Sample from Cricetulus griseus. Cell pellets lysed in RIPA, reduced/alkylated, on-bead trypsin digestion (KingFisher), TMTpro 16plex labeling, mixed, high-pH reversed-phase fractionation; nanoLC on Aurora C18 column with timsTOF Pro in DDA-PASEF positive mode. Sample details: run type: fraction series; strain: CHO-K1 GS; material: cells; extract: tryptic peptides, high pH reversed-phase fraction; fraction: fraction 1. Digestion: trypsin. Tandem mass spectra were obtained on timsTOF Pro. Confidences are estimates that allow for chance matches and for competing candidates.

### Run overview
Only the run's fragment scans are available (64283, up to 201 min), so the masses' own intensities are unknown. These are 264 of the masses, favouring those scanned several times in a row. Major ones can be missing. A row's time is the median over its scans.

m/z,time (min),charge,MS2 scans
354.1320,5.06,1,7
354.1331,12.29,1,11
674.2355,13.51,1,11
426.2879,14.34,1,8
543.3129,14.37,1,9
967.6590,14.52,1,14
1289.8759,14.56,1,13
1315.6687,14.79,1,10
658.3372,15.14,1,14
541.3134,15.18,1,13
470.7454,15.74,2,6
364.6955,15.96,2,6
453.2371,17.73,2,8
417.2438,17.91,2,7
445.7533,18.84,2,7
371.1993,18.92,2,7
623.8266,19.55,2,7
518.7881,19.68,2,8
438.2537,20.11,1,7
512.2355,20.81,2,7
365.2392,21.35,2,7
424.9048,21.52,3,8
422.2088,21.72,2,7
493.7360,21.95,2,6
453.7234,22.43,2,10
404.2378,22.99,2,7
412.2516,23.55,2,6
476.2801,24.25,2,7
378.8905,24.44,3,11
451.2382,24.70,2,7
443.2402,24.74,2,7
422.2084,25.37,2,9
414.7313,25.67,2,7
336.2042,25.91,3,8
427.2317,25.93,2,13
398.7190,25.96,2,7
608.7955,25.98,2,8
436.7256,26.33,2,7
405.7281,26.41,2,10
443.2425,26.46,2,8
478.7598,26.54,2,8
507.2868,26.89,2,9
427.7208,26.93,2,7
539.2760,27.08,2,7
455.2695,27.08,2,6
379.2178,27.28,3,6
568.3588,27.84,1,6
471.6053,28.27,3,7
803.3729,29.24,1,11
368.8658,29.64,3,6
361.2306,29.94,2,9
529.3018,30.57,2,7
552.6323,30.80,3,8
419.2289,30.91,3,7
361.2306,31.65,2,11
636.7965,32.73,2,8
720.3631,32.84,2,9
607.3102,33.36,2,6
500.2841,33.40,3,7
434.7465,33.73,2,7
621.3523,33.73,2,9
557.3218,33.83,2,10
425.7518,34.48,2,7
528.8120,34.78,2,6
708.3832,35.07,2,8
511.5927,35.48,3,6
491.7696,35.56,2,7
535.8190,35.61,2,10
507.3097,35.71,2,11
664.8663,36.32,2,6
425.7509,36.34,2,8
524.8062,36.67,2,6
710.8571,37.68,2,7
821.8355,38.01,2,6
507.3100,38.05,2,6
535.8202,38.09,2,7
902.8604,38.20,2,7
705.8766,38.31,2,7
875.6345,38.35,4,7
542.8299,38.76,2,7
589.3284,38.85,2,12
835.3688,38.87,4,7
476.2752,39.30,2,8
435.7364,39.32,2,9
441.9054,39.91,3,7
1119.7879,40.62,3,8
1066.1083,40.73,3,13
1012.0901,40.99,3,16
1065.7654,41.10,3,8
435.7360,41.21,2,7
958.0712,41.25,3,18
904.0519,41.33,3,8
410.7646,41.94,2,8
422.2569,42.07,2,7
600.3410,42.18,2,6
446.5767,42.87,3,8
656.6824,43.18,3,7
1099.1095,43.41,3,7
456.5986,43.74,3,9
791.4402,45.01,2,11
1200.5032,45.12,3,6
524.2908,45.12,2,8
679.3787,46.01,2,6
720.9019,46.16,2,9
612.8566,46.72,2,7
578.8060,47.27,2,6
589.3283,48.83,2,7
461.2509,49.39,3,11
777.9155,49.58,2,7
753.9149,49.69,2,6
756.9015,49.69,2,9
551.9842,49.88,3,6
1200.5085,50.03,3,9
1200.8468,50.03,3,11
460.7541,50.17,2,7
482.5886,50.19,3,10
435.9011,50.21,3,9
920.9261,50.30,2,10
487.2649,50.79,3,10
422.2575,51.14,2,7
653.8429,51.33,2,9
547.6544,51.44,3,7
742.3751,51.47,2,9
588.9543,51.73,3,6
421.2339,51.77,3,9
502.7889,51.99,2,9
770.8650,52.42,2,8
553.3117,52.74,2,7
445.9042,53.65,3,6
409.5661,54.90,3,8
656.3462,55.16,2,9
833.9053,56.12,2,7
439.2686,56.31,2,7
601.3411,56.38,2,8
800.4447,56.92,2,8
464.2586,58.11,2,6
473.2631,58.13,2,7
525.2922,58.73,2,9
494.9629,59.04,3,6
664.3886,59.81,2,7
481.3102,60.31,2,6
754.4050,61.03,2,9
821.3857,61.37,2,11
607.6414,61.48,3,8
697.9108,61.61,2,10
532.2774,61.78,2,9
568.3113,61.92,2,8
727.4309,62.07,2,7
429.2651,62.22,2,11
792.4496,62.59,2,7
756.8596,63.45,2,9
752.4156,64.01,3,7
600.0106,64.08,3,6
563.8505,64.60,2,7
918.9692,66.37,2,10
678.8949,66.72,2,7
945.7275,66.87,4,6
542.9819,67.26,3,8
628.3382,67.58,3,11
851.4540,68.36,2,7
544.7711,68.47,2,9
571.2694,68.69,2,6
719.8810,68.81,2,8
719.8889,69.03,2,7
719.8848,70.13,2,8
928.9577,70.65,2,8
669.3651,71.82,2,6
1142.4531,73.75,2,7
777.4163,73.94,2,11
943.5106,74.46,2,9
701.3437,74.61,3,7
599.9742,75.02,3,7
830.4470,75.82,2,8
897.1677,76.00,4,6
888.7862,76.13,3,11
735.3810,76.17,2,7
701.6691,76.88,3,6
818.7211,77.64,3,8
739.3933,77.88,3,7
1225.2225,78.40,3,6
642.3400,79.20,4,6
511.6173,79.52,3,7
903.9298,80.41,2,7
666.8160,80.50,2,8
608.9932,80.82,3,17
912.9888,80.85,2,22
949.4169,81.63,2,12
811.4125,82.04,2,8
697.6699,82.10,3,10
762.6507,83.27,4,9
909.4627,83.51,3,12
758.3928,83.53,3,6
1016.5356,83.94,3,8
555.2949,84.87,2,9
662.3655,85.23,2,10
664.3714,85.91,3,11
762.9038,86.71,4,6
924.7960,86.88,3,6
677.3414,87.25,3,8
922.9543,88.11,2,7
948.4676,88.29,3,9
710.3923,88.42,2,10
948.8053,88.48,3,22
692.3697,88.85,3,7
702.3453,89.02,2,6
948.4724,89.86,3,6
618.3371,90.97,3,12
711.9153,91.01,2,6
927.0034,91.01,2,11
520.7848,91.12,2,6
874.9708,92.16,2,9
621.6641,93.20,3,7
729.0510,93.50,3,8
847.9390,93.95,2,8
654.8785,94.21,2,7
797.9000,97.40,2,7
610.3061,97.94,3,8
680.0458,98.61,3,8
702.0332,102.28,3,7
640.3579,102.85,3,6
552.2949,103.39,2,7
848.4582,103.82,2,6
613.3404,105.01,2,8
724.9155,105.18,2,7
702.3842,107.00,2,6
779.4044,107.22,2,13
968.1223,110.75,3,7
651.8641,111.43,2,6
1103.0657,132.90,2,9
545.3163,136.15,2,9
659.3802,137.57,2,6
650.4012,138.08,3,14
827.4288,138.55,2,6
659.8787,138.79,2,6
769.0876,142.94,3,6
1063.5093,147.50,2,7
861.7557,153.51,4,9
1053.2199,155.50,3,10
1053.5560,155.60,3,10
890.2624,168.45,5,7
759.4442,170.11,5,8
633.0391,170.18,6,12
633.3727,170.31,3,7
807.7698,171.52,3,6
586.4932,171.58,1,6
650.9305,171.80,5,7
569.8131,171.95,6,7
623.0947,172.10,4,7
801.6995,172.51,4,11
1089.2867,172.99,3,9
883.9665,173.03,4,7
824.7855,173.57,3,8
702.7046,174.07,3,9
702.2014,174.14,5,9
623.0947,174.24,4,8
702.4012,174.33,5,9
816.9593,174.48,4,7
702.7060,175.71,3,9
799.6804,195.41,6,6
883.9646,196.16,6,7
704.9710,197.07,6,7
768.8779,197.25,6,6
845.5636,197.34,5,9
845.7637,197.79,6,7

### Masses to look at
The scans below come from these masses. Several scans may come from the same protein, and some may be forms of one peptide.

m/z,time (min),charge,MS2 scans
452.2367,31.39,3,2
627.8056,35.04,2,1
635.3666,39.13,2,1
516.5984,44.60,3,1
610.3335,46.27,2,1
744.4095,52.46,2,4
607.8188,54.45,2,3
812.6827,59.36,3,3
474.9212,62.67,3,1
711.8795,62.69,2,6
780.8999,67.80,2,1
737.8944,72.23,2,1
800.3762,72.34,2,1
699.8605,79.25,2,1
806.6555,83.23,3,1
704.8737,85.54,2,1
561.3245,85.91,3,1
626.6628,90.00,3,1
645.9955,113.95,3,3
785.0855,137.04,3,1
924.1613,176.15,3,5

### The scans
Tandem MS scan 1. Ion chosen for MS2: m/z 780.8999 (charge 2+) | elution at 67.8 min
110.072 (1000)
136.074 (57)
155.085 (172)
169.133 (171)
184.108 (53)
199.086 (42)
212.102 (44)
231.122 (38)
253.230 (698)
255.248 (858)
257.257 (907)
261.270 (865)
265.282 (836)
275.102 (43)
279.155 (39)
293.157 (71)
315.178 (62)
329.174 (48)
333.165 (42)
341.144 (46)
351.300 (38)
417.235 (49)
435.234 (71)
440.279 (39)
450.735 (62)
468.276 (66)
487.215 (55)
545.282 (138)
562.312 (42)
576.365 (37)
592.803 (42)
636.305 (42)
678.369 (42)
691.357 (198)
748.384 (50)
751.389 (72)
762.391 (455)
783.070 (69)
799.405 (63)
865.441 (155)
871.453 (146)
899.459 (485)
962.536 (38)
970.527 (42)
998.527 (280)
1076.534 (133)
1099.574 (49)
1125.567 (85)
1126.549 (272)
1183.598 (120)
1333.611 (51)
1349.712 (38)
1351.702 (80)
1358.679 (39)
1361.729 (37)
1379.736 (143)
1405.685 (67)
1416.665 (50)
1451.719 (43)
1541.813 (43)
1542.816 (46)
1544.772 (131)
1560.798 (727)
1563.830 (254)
Candidates:
1. (tmtpro)-EQEAHVQGPVY 0.98
Source protein: Tectonin beta-propeller repeat-containing protein 1 (Tecpr1, A0A9J7FWV9)
Interpreted peaks: immonium H 110.072; immonium Y 136.074; b2-NH3 545.282; b2 562.312; b3 691.357; b4 762.391; y7 799.405; a5 871.453; b5 899.459; a6 970.527; b6 998.527; b8 1183.598; b10-H2O 1361.729; b10 1379.736; precursor 1560.798

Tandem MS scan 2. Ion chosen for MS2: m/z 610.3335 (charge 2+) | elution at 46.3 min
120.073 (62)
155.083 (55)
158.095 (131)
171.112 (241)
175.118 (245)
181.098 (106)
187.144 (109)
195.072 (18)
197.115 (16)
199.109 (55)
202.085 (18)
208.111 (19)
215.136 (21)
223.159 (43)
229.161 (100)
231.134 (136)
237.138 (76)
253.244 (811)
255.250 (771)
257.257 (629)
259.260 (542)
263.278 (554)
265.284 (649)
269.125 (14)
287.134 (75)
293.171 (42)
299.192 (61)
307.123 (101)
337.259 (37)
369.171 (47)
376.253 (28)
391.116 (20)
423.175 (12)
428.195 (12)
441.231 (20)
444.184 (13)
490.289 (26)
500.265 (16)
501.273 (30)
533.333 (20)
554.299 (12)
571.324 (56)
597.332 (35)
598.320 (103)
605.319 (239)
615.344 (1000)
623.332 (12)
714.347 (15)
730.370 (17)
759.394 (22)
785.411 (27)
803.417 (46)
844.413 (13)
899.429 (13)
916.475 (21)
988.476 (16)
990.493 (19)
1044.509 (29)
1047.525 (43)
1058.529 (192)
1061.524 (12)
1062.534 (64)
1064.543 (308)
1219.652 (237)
Candidates:
1. (tmtpro)-ANDPTIER 0.98
Source protein: Vacuolar proton pump subunit B (Atp6v1b2, A0A061IQ35)
Interpreted peaks: y1 175.118; y2-NH3 287.134; b1 376.253; int PTIE 441.231; b2 490.289; y5-H2O 597.332; y5-NH3 598.320; b3 605.319; y5 615.344; y6 730.370; b5-H2O 785.411; b5 803.417; y7 844.413; precursor 1219.652

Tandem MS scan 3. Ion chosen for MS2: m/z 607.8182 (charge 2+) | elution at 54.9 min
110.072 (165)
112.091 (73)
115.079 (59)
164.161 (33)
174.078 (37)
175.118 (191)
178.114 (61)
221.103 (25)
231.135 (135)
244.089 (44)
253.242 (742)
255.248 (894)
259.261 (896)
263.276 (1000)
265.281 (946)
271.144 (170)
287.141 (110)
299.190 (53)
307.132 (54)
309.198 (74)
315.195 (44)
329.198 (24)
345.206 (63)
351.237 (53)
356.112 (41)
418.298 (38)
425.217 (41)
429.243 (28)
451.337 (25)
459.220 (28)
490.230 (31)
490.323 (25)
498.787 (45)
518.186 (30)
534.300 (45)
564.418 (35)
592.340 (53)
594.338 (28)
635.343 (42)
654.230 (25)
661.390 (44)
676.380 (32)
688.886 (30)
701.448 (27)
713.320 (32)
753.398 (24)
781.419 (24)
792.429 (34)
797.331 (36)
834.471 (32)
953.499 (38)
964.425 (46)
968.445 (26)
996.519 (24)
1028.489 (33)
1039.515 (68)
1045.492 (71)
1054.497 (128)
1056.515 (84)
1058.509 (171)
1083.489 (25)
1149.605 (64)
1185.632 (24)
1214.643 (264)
Candidates:
1. (tmtpro)-IDQEYSR 0.90
Source protein: Disks large homolog 5 (Dlg5, A0A9J7F068)
Interpreted peaks: y1 175.118; b1 418.298; y3 425.217; b3 661.390; y6 797.331; b5 953.499; precursor 1214.643

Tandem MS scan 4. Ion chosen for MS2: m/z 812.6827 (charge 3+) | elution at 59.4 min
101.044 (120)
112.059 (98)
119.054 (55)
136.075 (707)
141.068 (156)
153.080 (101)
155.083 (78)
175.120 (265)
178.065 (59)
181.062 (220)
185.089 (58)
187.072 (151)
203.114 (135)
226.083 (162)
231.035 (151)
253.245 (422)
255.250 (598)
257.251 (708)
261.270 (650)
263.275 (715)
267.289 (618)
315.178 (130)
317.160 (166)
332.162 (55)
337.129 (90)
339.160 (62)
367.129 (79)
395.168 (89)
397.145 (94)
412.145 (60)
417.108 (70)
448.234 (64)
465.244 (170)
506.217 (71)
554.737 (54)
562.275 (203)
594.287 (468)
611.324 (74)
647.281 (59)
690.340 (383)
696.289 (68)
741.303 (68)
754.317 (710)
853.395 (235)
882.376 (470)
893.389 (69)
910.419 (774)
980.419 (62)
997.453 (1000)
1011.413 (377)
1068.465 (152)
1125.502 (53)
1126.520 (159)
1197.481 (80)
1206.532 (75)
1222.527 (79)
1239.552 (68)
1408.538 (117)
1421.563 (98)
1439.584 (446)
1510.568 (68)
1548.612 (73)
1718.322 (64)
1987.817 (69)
Candidates:
1. (tmtpro)-C(cam)EC(cam)QEGENQSGYQNLC(cam)R 0.99
Source protein: Integrin beta (A0A8C2MXH5)
Interpreted peaks: immonium Y 136.075; y1 175.120; int EG 187.072; y3 448.234; b1 465.244; y4 562.275; b2 594.287; y5 690.340; b3 754.317; y6 853.395; b4 882.376; y7-NH3 893.389; y7 910.419; y8-NH3 980.419; y8 997.453; b5 1011.413; y9 1125.502; b7 1197.481; y10-NH3 1222.527; y10 1239.552; b9-H2O 1421.563; b9 1439.584

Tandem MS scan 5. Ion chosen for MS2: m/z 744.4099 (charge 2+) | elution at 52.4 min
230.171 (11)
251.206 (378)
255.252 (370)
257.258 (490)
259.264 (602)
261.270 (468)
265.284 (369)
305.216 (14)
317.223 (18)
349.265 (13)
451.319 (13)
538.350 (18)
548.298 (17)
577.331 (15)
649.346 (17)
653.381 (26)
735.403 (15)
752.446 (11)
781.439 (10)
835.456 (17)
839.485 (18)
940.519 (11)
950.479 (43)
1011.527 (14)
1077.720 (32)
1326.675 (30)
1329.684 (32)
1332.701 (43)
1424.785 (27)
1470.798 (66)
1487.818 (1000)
Candidates:
1. (tmtpro)-NETSVDSK(tmtpro) 0.90
Source protein: Caspase-3 (CASP 3, C4PFX6)
Interpreted peaks: whole tag 305.216; y1 451.319; y2 538.350; b2 548.298; b3 649.346; y3 653.381; precursor-H2O(2+) 735.403; y4 752.446; b5 835.456; y5 839.485; y6 940.519; b6 950.479; precursor 1487.818

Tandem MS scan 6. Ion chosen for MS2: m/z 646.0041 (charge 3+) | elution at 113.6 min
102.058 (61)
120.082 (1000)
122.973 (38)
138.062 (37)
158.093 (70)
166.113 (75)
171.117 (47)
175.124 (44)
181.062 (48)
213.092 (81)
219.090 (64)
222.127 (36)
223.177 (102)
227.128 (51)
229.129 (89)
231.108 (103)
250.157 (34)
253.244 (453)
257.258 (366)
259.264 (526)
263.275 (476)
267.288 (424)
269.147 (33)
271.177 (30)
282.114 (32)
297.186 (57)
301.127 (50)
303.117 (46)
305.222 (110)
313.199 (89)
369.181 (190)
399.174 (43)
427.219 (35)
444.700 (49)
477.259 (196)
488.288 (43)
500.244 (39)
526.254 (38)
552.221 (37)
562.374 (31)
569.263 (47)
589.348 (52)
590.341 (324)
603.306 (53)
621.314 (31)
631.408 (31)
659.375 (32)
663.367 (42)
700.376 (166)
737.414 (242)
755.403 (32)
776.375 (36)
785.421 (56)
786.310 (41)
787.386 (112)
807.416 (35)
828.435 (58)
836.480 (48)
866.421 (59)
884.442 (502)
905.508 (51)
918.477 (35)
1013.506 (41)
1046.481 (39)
Candidates:
1. (tmtpro)-GDIFVSEPSPDLEAR 0.99
Source protein: Tectonin beta-propeller repeat-containing protein 1 (Tecpr1, A0A9J7FWV9)
Interpreted peaks: immonium F 120.082; y1-NH3 158.093; y2-NH3 229.129; b2 477.259; y4 488.288; b3 590.341; y5 603.306; y6 700.376; b4 737.414; y7 787.386; b5 836.480; y8-H2O 866.421; y8 884.442; b6-H2O 905.508; y9 1013.506

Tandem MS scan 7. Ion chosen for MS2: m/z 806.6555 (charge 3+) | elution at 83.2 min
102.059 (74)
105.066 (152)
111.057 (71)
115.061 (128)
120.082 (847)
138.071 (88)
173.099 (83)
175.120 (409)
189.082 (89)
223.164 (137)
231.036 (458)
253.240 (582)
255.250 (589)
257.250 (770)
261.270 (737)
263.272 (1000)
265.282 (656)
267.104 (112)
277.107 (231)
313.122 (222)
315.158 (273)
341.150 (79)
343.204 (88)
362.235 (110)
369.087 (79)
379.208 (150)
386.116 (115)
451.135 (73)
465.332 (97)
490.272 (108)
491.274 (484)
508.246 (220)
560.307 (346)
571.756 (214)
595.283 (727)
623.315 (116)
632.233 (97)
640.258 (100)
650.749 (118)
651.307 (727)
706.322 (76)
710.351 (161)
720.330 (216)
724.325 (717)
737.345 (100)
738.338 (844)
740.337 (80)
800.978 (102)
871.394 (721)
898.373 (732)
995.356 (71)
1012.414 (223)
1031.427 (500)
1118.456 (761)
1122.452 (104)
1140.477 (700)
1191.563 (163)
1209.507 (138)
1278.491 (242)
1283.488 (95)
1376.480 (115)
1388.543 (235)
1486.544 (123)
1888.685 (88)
Candidates:
1. (tmtpro)-GEC(cam)SC(cam)NQC(cam)SC(cam)FESEFGR 0.99
Source protein: Integrin beta (A0A8C2MXH5)
Interpreted peaks: immonium F 120.082; y1 175.120; b1 362.235; y3 379.208; b2 491.274; y4 508.246; y5 595.283; a3 623.315; b3 651.307; y6-H2O 706.322; b4-H2O 720.330; y6 724.325; b4 738.338; precursor-NH3(3+) 800.978; y7 871.394; b5 898.373; b6 1012.414; y8 1031.427; y9 1118.456; b7-H2O 1122.452; b7 1140.477; y10 1278.491; b8-NH3 1283.488; y11-H2O 1388.543

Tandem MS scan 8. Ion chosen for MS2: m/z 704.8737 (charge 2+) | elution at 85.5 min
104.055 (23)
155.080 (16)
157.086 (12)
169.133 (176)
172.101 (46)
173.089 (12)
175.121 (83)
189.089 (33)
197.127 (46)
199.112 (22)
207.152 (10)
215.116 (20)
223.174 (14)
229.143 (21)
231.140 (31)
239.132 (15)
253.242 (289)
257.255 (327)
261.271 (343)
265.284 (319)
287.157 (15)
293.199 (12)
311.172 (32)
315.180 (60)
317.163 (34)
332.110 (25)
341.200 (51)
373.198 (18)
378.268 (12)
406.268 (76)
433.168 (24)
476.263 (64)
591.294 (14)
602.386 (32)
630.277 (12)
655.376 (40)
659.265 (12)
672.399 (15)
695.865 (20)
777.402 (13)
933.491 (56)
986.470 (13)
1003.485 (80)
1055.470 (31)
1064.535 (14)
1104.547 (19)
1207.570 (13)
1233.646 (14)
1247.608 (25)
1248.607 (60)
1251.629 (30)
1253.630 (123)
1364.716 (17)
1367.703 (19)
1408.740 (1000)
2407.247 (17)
Candidates:
1. (tmtpro)-TPVSEDMLGR 0.90
Source protein: Vacuolar proton pump subunit B (Atp6v1b2, A0A061IQ35)
Interpreted peaks: immonium M 104.055; y1 175.121; y2-NH3 215.116; a1 378.268; b1 406.268; y4 476.263; y5 591.294; b3 602.386; precursor-H2O(2+) 695.865; b6 933.491; y9-NH3 986.470; y9 1003.485; b7 1064.535

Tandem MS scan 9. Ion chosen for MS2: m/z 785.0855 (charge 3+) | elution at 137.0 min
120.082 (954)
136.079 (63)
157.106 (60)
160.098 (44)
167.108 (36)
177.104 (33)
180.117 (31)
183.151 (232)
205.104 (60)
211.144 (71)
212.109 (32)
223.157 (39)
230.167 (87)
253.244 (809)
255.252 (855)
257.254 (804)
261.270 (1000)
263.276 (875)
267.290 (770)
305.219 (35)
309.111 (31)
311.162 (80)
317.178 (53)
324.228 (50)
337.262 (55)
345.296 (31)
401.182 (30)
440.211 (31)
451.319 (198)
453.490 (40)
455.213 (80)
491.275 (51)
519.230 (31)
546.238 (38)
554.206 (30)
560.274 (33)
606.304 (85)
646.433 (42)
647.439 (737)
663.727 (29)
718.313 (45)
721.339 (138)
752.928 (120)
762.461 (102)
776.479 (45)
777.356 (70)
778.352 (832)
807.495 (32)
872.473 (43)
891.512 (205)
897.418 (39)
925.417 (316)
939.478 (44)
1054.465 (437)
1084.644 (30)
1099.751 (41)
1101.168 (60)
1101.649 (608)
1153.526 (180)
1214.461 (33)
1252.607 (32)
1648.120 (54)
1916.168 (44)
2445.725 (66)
Candidates:
1. (tmtpro)-ADDDGFEVVPIEDPVK(tmtpro) 0.99
Source protein: pre-rRNA processing protein FTSJ3 (Ftsj3, G3HCU9)
Interpreted peaks: immonium F 120.082; int PI 211.144; y3(2+) 324.228; y1 451.319; int PIED 455.213; b2 491.275; b3 606.304; y3 647.439; b4 721.339; y4 762.461; b5 778.352; y5 891.512; b6 925.417; b7 1054.465; y7 1101.649; b8 1153.526; b9 1252.607

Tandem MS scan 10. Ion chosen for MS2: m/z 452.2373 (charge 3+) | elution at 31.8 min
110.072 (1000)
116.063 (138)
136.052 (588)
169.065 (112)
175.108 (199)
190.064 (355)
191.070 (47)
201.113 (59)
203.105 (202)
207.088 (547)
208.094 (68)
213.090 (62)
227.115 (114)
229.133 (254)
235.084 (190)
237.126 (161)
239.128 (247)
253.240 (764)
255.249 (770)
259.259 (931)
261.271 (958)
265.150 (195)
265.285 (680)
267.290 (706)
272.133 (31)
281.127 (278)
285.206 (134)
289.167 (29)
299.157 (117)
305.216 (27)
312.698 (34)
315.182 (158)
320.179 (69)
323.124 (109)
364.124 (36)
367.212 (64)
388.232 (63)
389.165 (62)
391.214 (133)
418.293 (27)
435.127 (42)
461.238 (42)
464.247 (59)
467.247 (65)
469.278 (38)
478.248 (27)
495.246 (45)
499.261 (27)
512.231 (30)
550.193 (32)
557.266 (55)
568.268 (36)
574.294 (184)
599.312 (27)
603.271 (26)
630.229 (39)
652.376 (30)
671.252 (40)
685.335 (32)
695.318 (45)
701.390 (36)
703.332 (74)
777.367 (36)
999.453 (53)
Candidates: no reliable match

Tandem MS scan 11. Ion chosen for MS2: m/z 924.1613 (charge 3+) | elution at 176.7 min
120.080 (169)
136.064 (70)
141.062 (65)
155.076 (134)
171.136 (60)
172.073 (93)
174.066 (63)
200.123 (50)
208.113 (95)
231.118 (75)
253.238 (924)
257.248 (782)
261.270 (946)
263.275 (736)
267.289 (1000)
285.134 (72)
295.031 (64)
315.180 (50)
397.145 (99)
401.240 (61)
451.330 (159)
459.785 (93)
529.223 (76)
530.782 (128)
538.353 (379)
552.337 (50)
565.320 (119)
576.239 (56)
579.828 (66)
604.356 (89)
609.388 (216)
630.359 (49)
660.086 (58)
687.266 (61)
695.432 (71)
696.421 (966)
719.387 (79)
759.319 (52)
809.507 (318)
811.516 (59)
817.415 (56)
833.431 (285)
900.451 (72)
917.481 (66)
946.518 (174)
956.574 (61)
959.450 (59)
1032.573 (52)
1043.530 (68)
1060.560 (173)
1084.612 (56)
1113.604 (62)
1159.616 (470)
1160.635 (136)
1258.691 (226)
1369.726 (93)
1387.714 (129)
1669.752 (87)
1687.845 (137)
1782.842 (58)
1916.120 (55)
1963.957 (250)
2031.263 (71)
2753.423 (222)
Candidates: no reliable match
Several fragments fit a peptide of similar m/z: (tmtpro)-LGEDNINVVEGNEQFISASK(tmtpro) (3+, m/z 924.49): y2 538.353; y3 609.388; y4 696.421; b4 719.387; y5 809.507; b5 833.431; b6 946.518; y6 956.574; b7 1060.560; b9 1258.691; b13 1687.845

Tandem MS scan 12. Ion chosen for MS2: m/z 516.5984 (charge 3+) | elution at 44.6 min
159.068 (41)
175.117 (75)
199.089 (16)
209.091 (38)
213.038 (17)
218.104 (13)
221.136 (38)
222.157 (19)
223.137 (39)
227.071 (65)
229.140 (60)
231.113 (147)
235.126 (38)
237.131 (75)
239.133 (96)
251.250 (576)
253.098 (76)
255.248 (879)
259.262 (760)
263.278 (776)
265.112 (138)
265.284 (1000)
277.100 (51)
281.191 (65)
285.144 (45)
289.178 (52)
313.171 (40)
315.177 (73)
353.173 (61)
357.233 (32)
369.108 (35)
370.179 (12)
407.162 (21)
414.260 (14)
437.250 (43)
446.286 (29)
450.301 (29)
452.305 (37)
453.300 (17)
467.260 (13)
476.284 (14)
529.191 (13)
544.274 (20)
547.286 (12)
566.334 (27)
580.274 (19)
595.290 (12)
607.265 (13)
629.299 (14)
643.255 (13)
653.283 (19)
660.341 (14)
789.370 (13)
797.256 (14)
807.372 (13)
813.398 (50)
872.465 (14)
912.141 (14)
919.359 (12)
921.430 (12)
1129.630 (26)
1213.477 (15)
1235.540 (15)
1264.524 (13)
Candidates: none found

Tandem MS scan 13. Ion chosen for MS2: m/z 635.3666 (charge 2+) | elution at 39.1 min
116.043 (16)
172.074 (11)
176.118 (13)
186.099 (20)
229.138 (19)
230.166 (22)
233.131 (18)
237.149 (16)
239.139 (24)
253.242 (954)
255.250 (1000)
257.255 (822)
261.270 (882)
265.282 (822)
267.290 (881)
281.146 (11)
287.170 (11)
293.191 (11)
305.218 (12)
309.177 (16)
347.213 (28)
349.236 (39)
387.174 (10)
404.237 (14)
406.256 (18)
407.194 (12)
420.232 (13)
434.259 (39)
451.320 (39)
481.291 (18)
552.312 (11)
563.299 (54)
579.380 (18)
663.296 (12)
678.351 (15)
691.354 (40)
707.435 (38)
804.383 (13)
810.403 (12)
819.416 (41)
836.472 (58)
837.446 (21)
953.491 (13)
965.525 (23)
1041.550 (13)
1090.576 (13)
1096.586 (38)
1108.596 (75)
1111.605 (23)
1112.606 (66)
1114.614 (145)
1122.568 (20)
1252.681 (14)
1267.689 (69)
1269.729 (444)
Candidates: no confident match

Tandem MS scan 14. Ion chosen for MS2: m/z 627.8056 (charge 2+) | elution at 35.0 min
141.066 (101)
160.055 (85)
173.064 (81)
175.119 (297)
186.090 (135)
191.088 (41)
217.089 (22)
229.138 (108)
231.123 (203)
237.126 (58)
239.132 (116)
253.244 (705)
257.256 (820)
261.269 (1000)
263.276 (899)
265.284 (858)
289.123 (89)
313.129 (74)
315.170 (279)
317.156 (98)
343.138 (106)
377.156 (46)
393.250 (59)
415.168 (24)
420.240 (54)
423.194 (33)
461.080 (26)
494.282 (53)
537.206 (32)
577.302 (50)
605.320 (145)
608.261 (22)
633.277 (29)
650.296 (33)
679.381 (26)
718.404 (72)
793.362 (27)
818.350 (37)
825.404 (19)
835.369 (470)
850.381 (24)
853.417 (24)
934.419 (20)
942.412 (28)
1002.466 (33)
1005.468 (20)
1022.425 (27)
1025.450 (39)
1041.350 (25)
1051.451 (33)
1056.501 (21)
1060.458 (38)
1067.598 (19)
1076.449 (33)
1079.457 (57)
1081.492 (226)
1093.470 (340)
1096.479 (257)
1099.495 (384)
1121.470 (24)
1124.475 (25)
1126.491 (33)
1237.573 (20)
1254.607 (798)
Candidates:
1. (tmtpro)-DGQIC(cam)SDR 0.90
Source protein: Integrin beta (A0A8C2MXH5)
Interpreted peaks: y1 175.119; b1 420.240; y4 537.206; b3 605.320; y5 650.296; b4 718.404; y7-NH3 818.350; y7 835.369; precursor 1254.607

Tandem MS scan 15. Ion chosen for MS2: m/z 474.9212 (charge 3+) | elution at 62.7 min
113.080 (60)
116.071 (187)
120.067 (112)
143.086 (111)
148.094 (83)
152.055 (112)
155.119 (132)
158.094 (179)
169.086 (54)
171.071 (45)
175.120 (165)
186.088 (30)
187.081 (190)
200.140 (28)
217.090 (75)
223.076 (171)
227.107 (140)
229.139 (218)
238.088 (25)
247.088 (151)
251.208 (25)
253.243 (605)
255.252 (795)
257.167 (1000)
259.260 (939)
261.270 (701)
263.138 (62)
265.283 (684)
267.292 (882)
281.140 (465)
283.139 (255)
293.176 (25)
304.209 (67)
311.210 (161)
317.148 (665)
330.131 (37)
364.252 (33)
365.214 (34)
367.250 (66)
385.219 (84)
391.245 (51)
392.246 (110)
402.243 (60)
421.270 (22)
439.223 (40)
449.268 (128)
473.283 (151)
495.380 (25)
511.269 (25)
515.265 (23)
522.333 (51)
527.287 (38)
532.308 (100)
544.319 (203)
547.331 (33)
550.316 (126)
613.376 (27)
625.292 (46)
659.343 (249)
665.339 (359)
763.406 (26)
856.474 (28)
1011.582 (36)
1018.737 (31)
Candidates:
1. (tmtpro)-SGTDVDAANLR 0.99
Source protein: Caspase-3 (CASP 3, C4PFX6)
Interpreted peaks: y1-NH3 158.094; y1 175.120; a1 364.252; y3-NH3 385.219; b1 392.246; y3 402.243; a2 421.270; b2 449.268; y4 473.283; y5-NH3 527.287; b3-H2O 532.308; y5 544.319; b3 550.316; y6 659.343; b4 665.339

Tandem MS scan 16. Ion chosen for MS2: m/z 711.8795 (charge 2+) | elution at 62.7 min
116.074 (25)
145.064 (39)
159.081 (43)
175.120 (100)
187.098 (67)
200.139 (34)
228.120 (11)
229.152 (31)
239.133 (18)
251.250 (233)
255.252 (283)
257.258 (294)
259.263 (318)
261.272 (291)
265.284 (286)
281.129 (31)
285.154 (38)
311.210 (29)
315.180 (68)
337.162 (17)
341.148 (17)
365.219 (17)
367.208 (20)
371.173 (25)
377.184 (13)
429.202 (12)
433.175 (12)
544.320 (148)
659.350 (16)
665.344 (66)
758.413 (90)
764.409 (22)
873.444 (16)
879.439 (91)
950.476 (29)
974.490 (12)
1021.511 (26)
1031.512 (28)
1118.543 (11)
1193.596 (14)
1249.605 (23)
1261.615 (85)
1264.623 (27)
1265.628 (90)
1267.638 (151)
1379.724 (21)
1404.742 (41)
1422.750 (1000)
Same neutral mass as scan 15, in a different charge state and at about the same time. Shared peaks include scan 15's b4, y1, y5 and y6.
Candidates:
1. (tmtpro)-SGTDVDAANLR 0.90
Source protein: Caspase-3 (CASP 3, C4PFX6)
Interpreted peaks: y1 175.120; y5 544.320; y6 659.350; b4 665.344; y7 758.413; b5 764.409; y8 873.444; b6 879.439; b7 950.476; y9 974.490; b8 1021.511; y10 1031.512; precursor 1422.750

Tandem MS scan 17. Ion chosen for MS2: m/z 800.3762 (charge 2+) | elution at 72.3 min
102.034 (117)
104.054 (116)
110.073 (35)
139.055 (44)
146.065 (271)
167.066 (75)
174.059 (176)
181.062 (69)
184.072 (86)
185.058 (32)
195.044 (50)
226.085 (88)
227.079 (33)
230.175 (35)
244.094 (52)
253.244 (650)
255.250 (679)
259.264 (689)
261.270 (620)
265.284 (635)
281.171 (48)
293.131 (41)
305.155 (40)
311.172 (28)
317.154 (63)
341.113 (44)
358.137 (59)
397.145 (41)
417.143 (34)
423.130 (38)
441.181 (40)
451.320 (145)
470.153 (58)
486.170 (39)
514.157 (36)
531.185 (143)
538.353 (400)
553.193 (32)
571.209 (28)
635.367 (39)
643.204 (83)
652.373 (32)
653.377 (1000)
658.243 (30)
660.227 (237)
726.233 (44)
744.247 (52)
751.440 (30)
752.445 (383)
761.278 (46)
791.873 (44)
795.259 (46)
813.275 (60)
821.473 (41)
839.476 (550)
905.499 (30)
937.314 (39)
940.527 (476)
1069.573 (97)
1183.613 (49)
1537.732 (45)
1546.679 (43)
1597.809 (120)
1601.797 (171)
Against scan 5, this peptide measures about 111.93 Da heavier. Recurring here: that scan's y1, y2, y3, y4, y5 and y6. Moved by the same mass: that scan's b2 to 660.227 (b5 here), b3 to 761.278 (b6 here).
Candidates:
1. (ac)-MENNETSVDSK(tmtpro) 0.99
Source protein: Caspase-3 (CASP 3, C4PFX6)
Interpreted peaks: immonium M 104.054; a1 146.065; b1 174.059; int EN 244.094; int ENN 358.137; b3 417.143; y1 451.320; b4-NH3 514.157; b4 531.185; y2 538.353; y3-H2O 635.367; b5-NH3 643.204; y3 653.377; b5 660.227; b6-NH3 744.247; y4 752.445; b6 761.278; precursor-NH3(2+) 791.873; y5-H2O 821.473; y5 839.476; y6 940.527; y7 1069.573; y8 1183.613

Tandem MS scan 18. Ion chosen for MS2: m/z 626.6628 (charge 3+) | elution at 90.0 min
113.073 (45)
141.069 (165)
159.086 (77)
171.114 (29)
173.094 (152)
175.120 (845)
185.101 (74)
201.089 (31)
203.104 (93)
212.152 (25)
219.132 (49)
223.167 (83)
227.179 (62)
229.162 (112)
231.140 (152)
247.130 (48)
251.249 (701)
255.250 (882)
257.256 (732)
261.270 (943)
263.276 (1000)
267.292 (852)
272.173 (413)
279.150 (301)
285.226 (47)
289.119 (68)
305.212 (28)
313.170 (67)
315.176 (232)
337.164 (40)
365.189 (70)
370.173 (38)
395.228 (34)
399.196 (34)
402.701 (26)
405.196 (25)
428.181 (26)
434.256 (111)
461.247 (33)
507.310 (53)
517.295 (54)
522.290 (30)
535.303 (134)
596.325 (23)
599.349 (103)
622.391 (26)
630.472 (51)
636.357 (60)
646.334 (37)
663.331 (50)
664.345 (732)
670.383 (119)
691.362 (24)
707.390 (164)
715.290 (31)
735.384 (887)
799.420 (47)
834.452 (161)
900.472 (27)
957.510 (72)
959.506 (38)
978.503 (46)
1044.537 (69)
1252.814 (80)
Candidates:
1. (tmtpro)-ETEAVSGTEAVIDPR 0.99
Source protein: pre-rRNA processing protein FTSJ3 (Ftsj3, G3HCU9)
Interpreted peaks: y1 175.120; y3-H2O(2+) 185.101; y2 272.173; whole tag 305.212; y3-NH3 370.173; b1 434.256; a2 507.310; b2-H2O 517.295; b2 535.303; y5 599.349; a3 636.357; b3-H2O 646.334; y13-H2O(2+) 663.331; b3 664.345; y6 670.383; a4 707.390; b4 735.384; y7 799.420; b5 834.452; y8 900.472; y9 957.510; b7 978.503; y10 1044.537

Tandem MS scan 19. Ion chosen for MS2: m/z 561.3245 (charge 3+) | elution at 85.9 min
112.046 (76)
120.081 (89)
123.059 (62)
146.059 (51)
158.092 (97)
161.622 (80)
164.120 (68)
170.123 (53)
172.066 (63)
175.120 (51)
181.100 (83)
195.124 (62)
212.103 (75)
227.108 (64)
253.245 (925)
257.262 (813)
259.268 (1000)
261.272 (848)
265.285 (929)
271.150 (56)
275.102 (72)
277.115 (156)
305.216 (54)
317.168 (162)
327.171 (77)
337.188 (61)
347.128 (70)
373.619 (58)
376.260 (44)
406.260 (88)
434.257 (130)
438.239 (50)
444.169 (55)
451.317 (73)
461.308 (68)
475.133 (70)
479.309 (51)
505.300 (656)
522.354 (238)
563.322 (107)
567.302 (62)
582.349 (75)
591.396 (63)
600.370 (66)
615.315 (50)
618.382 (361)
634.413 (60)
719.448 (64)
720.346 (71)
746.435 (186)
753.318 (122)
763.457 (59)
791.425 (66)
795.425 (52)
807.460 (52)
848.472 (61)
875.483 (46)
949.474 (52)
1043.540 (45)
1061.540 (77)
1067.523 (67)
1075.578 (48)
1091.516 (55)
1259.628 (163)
Candidates:
1. (tmtpro)-EALQEADVAK(tmtpro) 0.99
Source protein: Disks large homolog 5 (Dlg5, A0A9J7F068)
Interpreted peaks: whole tag 305.216; a1 406.260; b1 434.257; y1 451.317; b2 505.300; y2 522.354; b3-H2O 600.370; b3 618.382; b4 746.435; b5 875.483; b7-H2O 1043.540; b7 1061.540

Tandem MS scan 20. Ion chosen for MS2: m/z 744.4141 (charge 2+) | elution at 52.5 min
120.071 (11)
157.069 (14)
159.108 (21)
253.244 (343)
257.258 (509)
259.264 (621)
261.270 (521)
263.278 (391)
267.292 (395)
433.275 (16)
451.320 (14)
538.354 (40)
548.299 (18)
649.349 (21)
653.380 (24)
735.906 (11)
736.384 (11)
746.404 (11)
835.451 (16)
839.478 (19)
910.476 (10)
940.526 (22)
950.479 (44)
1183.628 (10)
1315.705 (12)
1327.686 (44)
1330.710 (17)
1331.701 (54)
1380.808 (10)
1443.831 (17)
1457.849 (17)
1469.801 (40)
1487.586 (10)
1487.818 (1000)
Same precursor as scan 5 and at about the same time. The peaks in common include that scan's b3, b5, b6, y1, y2, y3, y5 and y6.
Candidates:
1. (tmtpro)-NETSVDSK(tmtpro) 0.90
Source protein: Caspase-3 (CASP 3, C4PFX6)
Interpreted peaks: y1 451.320; y2 538.354; b2 548.299; b3 649.349; y3 653.380; precursor-NH3(2+) 735.906; b4 736.384; b5 835.451; y5 839.478; y6 940.526; b6 950.479; precursor 1487.818

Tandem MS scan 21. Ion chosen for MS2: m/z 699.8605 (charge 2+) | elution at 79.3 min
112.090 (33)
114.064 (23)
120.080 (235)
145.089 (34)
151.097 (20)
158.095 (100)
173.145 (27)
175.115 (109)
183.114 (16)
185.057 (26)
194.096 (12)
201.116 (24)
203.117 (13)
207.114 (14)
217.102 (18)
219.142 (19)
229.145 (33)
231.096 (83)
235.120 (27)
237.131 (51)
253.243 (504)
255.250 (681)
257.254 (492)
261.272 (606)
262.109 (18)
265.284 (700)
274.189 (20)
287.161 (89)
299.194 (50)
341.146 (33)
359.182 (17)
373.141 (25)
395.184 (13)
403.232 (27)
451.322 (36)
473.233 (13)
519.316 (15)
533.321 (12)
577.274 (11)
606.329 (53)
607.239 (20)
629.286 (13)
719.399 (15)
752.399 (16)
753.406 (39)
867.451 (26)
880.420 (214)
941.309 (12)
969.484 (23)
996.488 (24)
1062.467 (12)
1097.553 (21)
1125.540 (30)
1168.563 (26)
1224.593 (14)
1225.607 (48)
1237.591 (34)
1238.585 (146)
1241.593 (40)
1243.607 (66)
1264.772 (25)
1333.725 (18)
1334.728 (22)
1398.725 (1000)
Candidates:
1. (tmtpro)-VDSFNEEVR 0.90
Source protein: Integrin beta (A0A8C2MXH5)
Interpreted peaks: immonium F 120.080; y1-NH3 158.095; y2 274.189; y3 403.232; b2 519.316; y5-NH3 629.286; b4 753.406; b5 867.451; y7 880.420; b6 996.488; b7 1125.540; b8 1224.593; precursor 1398.725

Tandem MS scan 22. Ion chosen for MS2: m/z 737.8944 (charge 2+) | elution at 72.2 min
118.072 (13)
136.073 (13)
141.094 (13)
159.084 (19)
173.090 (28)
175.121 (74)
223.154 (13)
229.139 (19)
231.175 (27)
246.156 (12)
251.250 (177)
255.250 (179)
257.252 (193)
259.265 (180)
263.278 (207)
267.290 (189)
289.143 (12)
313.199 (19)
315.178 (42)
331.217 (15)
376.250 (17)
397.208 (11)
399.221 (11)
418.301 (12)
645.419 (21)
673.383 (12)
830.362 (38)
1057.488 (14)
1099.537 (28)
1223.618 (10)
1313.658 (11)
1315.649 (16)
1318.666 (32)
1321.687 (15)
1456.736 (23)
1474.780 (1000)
Candidates:
1. (tmtpro)-APEALGGEDGVR 0.90
Source protein: Aspartate dehydrogenase domain-containing protein (I79_018469, G3I4T1)
Interpreted peaks: y1 175.121; y3-H2O 313.199; b1 376.250; b4 673.383; y11 1099.537; precursor 1474.780

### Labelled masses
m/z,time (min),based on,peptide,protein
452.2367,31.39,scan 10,unassigned,-
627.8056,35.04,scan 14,(tmtpro)-DGQIC(cam)SDR,Integrin beta (A0A8C2MXH5)
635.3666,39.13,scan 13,unassigned,-
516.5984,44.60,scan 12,unassigned,-
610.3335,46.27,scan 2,(tmtpro)-ANDPTIER,Atp6v1b2
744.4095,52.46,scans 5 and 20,(tmtpro)-NETSVDSK(tmtpro),CASP 3
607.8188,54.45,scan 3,(tmtpro)-IDQEYSR,Dlg5
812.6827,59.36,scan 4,(tmtpro)-C(cam)EC(cam)QEGENQSGYQNLC(cam)R,Integrin beta (A0A8C2MXH5)
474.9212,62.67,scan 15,(tmtpro)-SGTDVDAANLR,CASP 3
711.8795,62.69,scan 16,(tmtpro)-SGTDVDAANLR,CASP 3
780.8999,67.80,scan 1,(tmtpro)-EQEAHVQGPVY,Tecpr1
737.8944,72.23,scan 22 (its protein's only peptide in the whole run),(tmtpro)-APEALGGEDGVR,Aspartate dehydrogenase domain-containing protein (G3I4T1) (rests on one peptide)
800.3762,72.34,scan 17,(ac)-MENNETSVDSK(tmtpro),CASP 3
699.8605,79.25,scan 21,(tmtpro)-VDSFNEEVR,Integrin beta (A0A8C2MXH5)
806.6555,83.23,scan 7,(tmtpro)-GEC(cam)SC(cam)NQC(cam)SC(cam)FESEFGR,Integrin beta (A0A8C2MXH5)
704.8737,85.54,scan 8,(tmtpro)-TPVSEDMLGR,Atp6v1b2
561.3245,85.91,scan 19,(tmtpro)-EALQEADVAK(tmtpro),Dlg5
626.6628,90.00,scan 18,(tmtpro)-ETEAVSGTEAVIDPR,Ftsj3
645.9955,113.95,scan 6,(tmtpro)-GDIFVSEPSPDLEAR,Tecpr1
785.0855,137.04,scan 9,(tmtpro)-ADDDGFEVVPIEDPVK(tmtpro),Ftsj3
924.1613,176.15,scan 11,unassigned,-

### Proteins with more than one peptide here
- Scans 1 and 6: 2 peptides of Tectonin beta-propeller repeat-containing protein 1 (Tecpr1, A0A9J7FWV9). These scans cover residues 743-757 and 1161-1171 of its 1172 residues.
- Scans 2 and 8: 2 peptides of Vacuolar proton pump subunit B (Atp6v1b2, A0A061IQ35). These scans cover residues 121-130 and 264-271 of its 511 residues.
- Scans 3 and 19: 2 peptides of Disks large homolog 5 (Dlg5, A0A9J7F068). These scans cover residues 511-520 and 1880-1886 of its 1923 residues.
- Scans 4, 7, 14 and 21: 4 peptides of Integrin beta (A0A8C2MXH5). These scans cover residues 227-235, 498-514, 526-542 and 598-605 of its 799 residues.
- Scans 5, 15, 16, 17 and 20: 3 peptides of Caspase-3 (CASP 3, C4PFX6). These scans cover residues 1-11 and 65-75 of its 277 residues.
- Scans 9 and 18: 2 peptides of pre-rRNA processing protein FTSJ3 (Ftsj3, G3HCU9). These scans cover residues 577-591 and 627-642 of its 830 residues.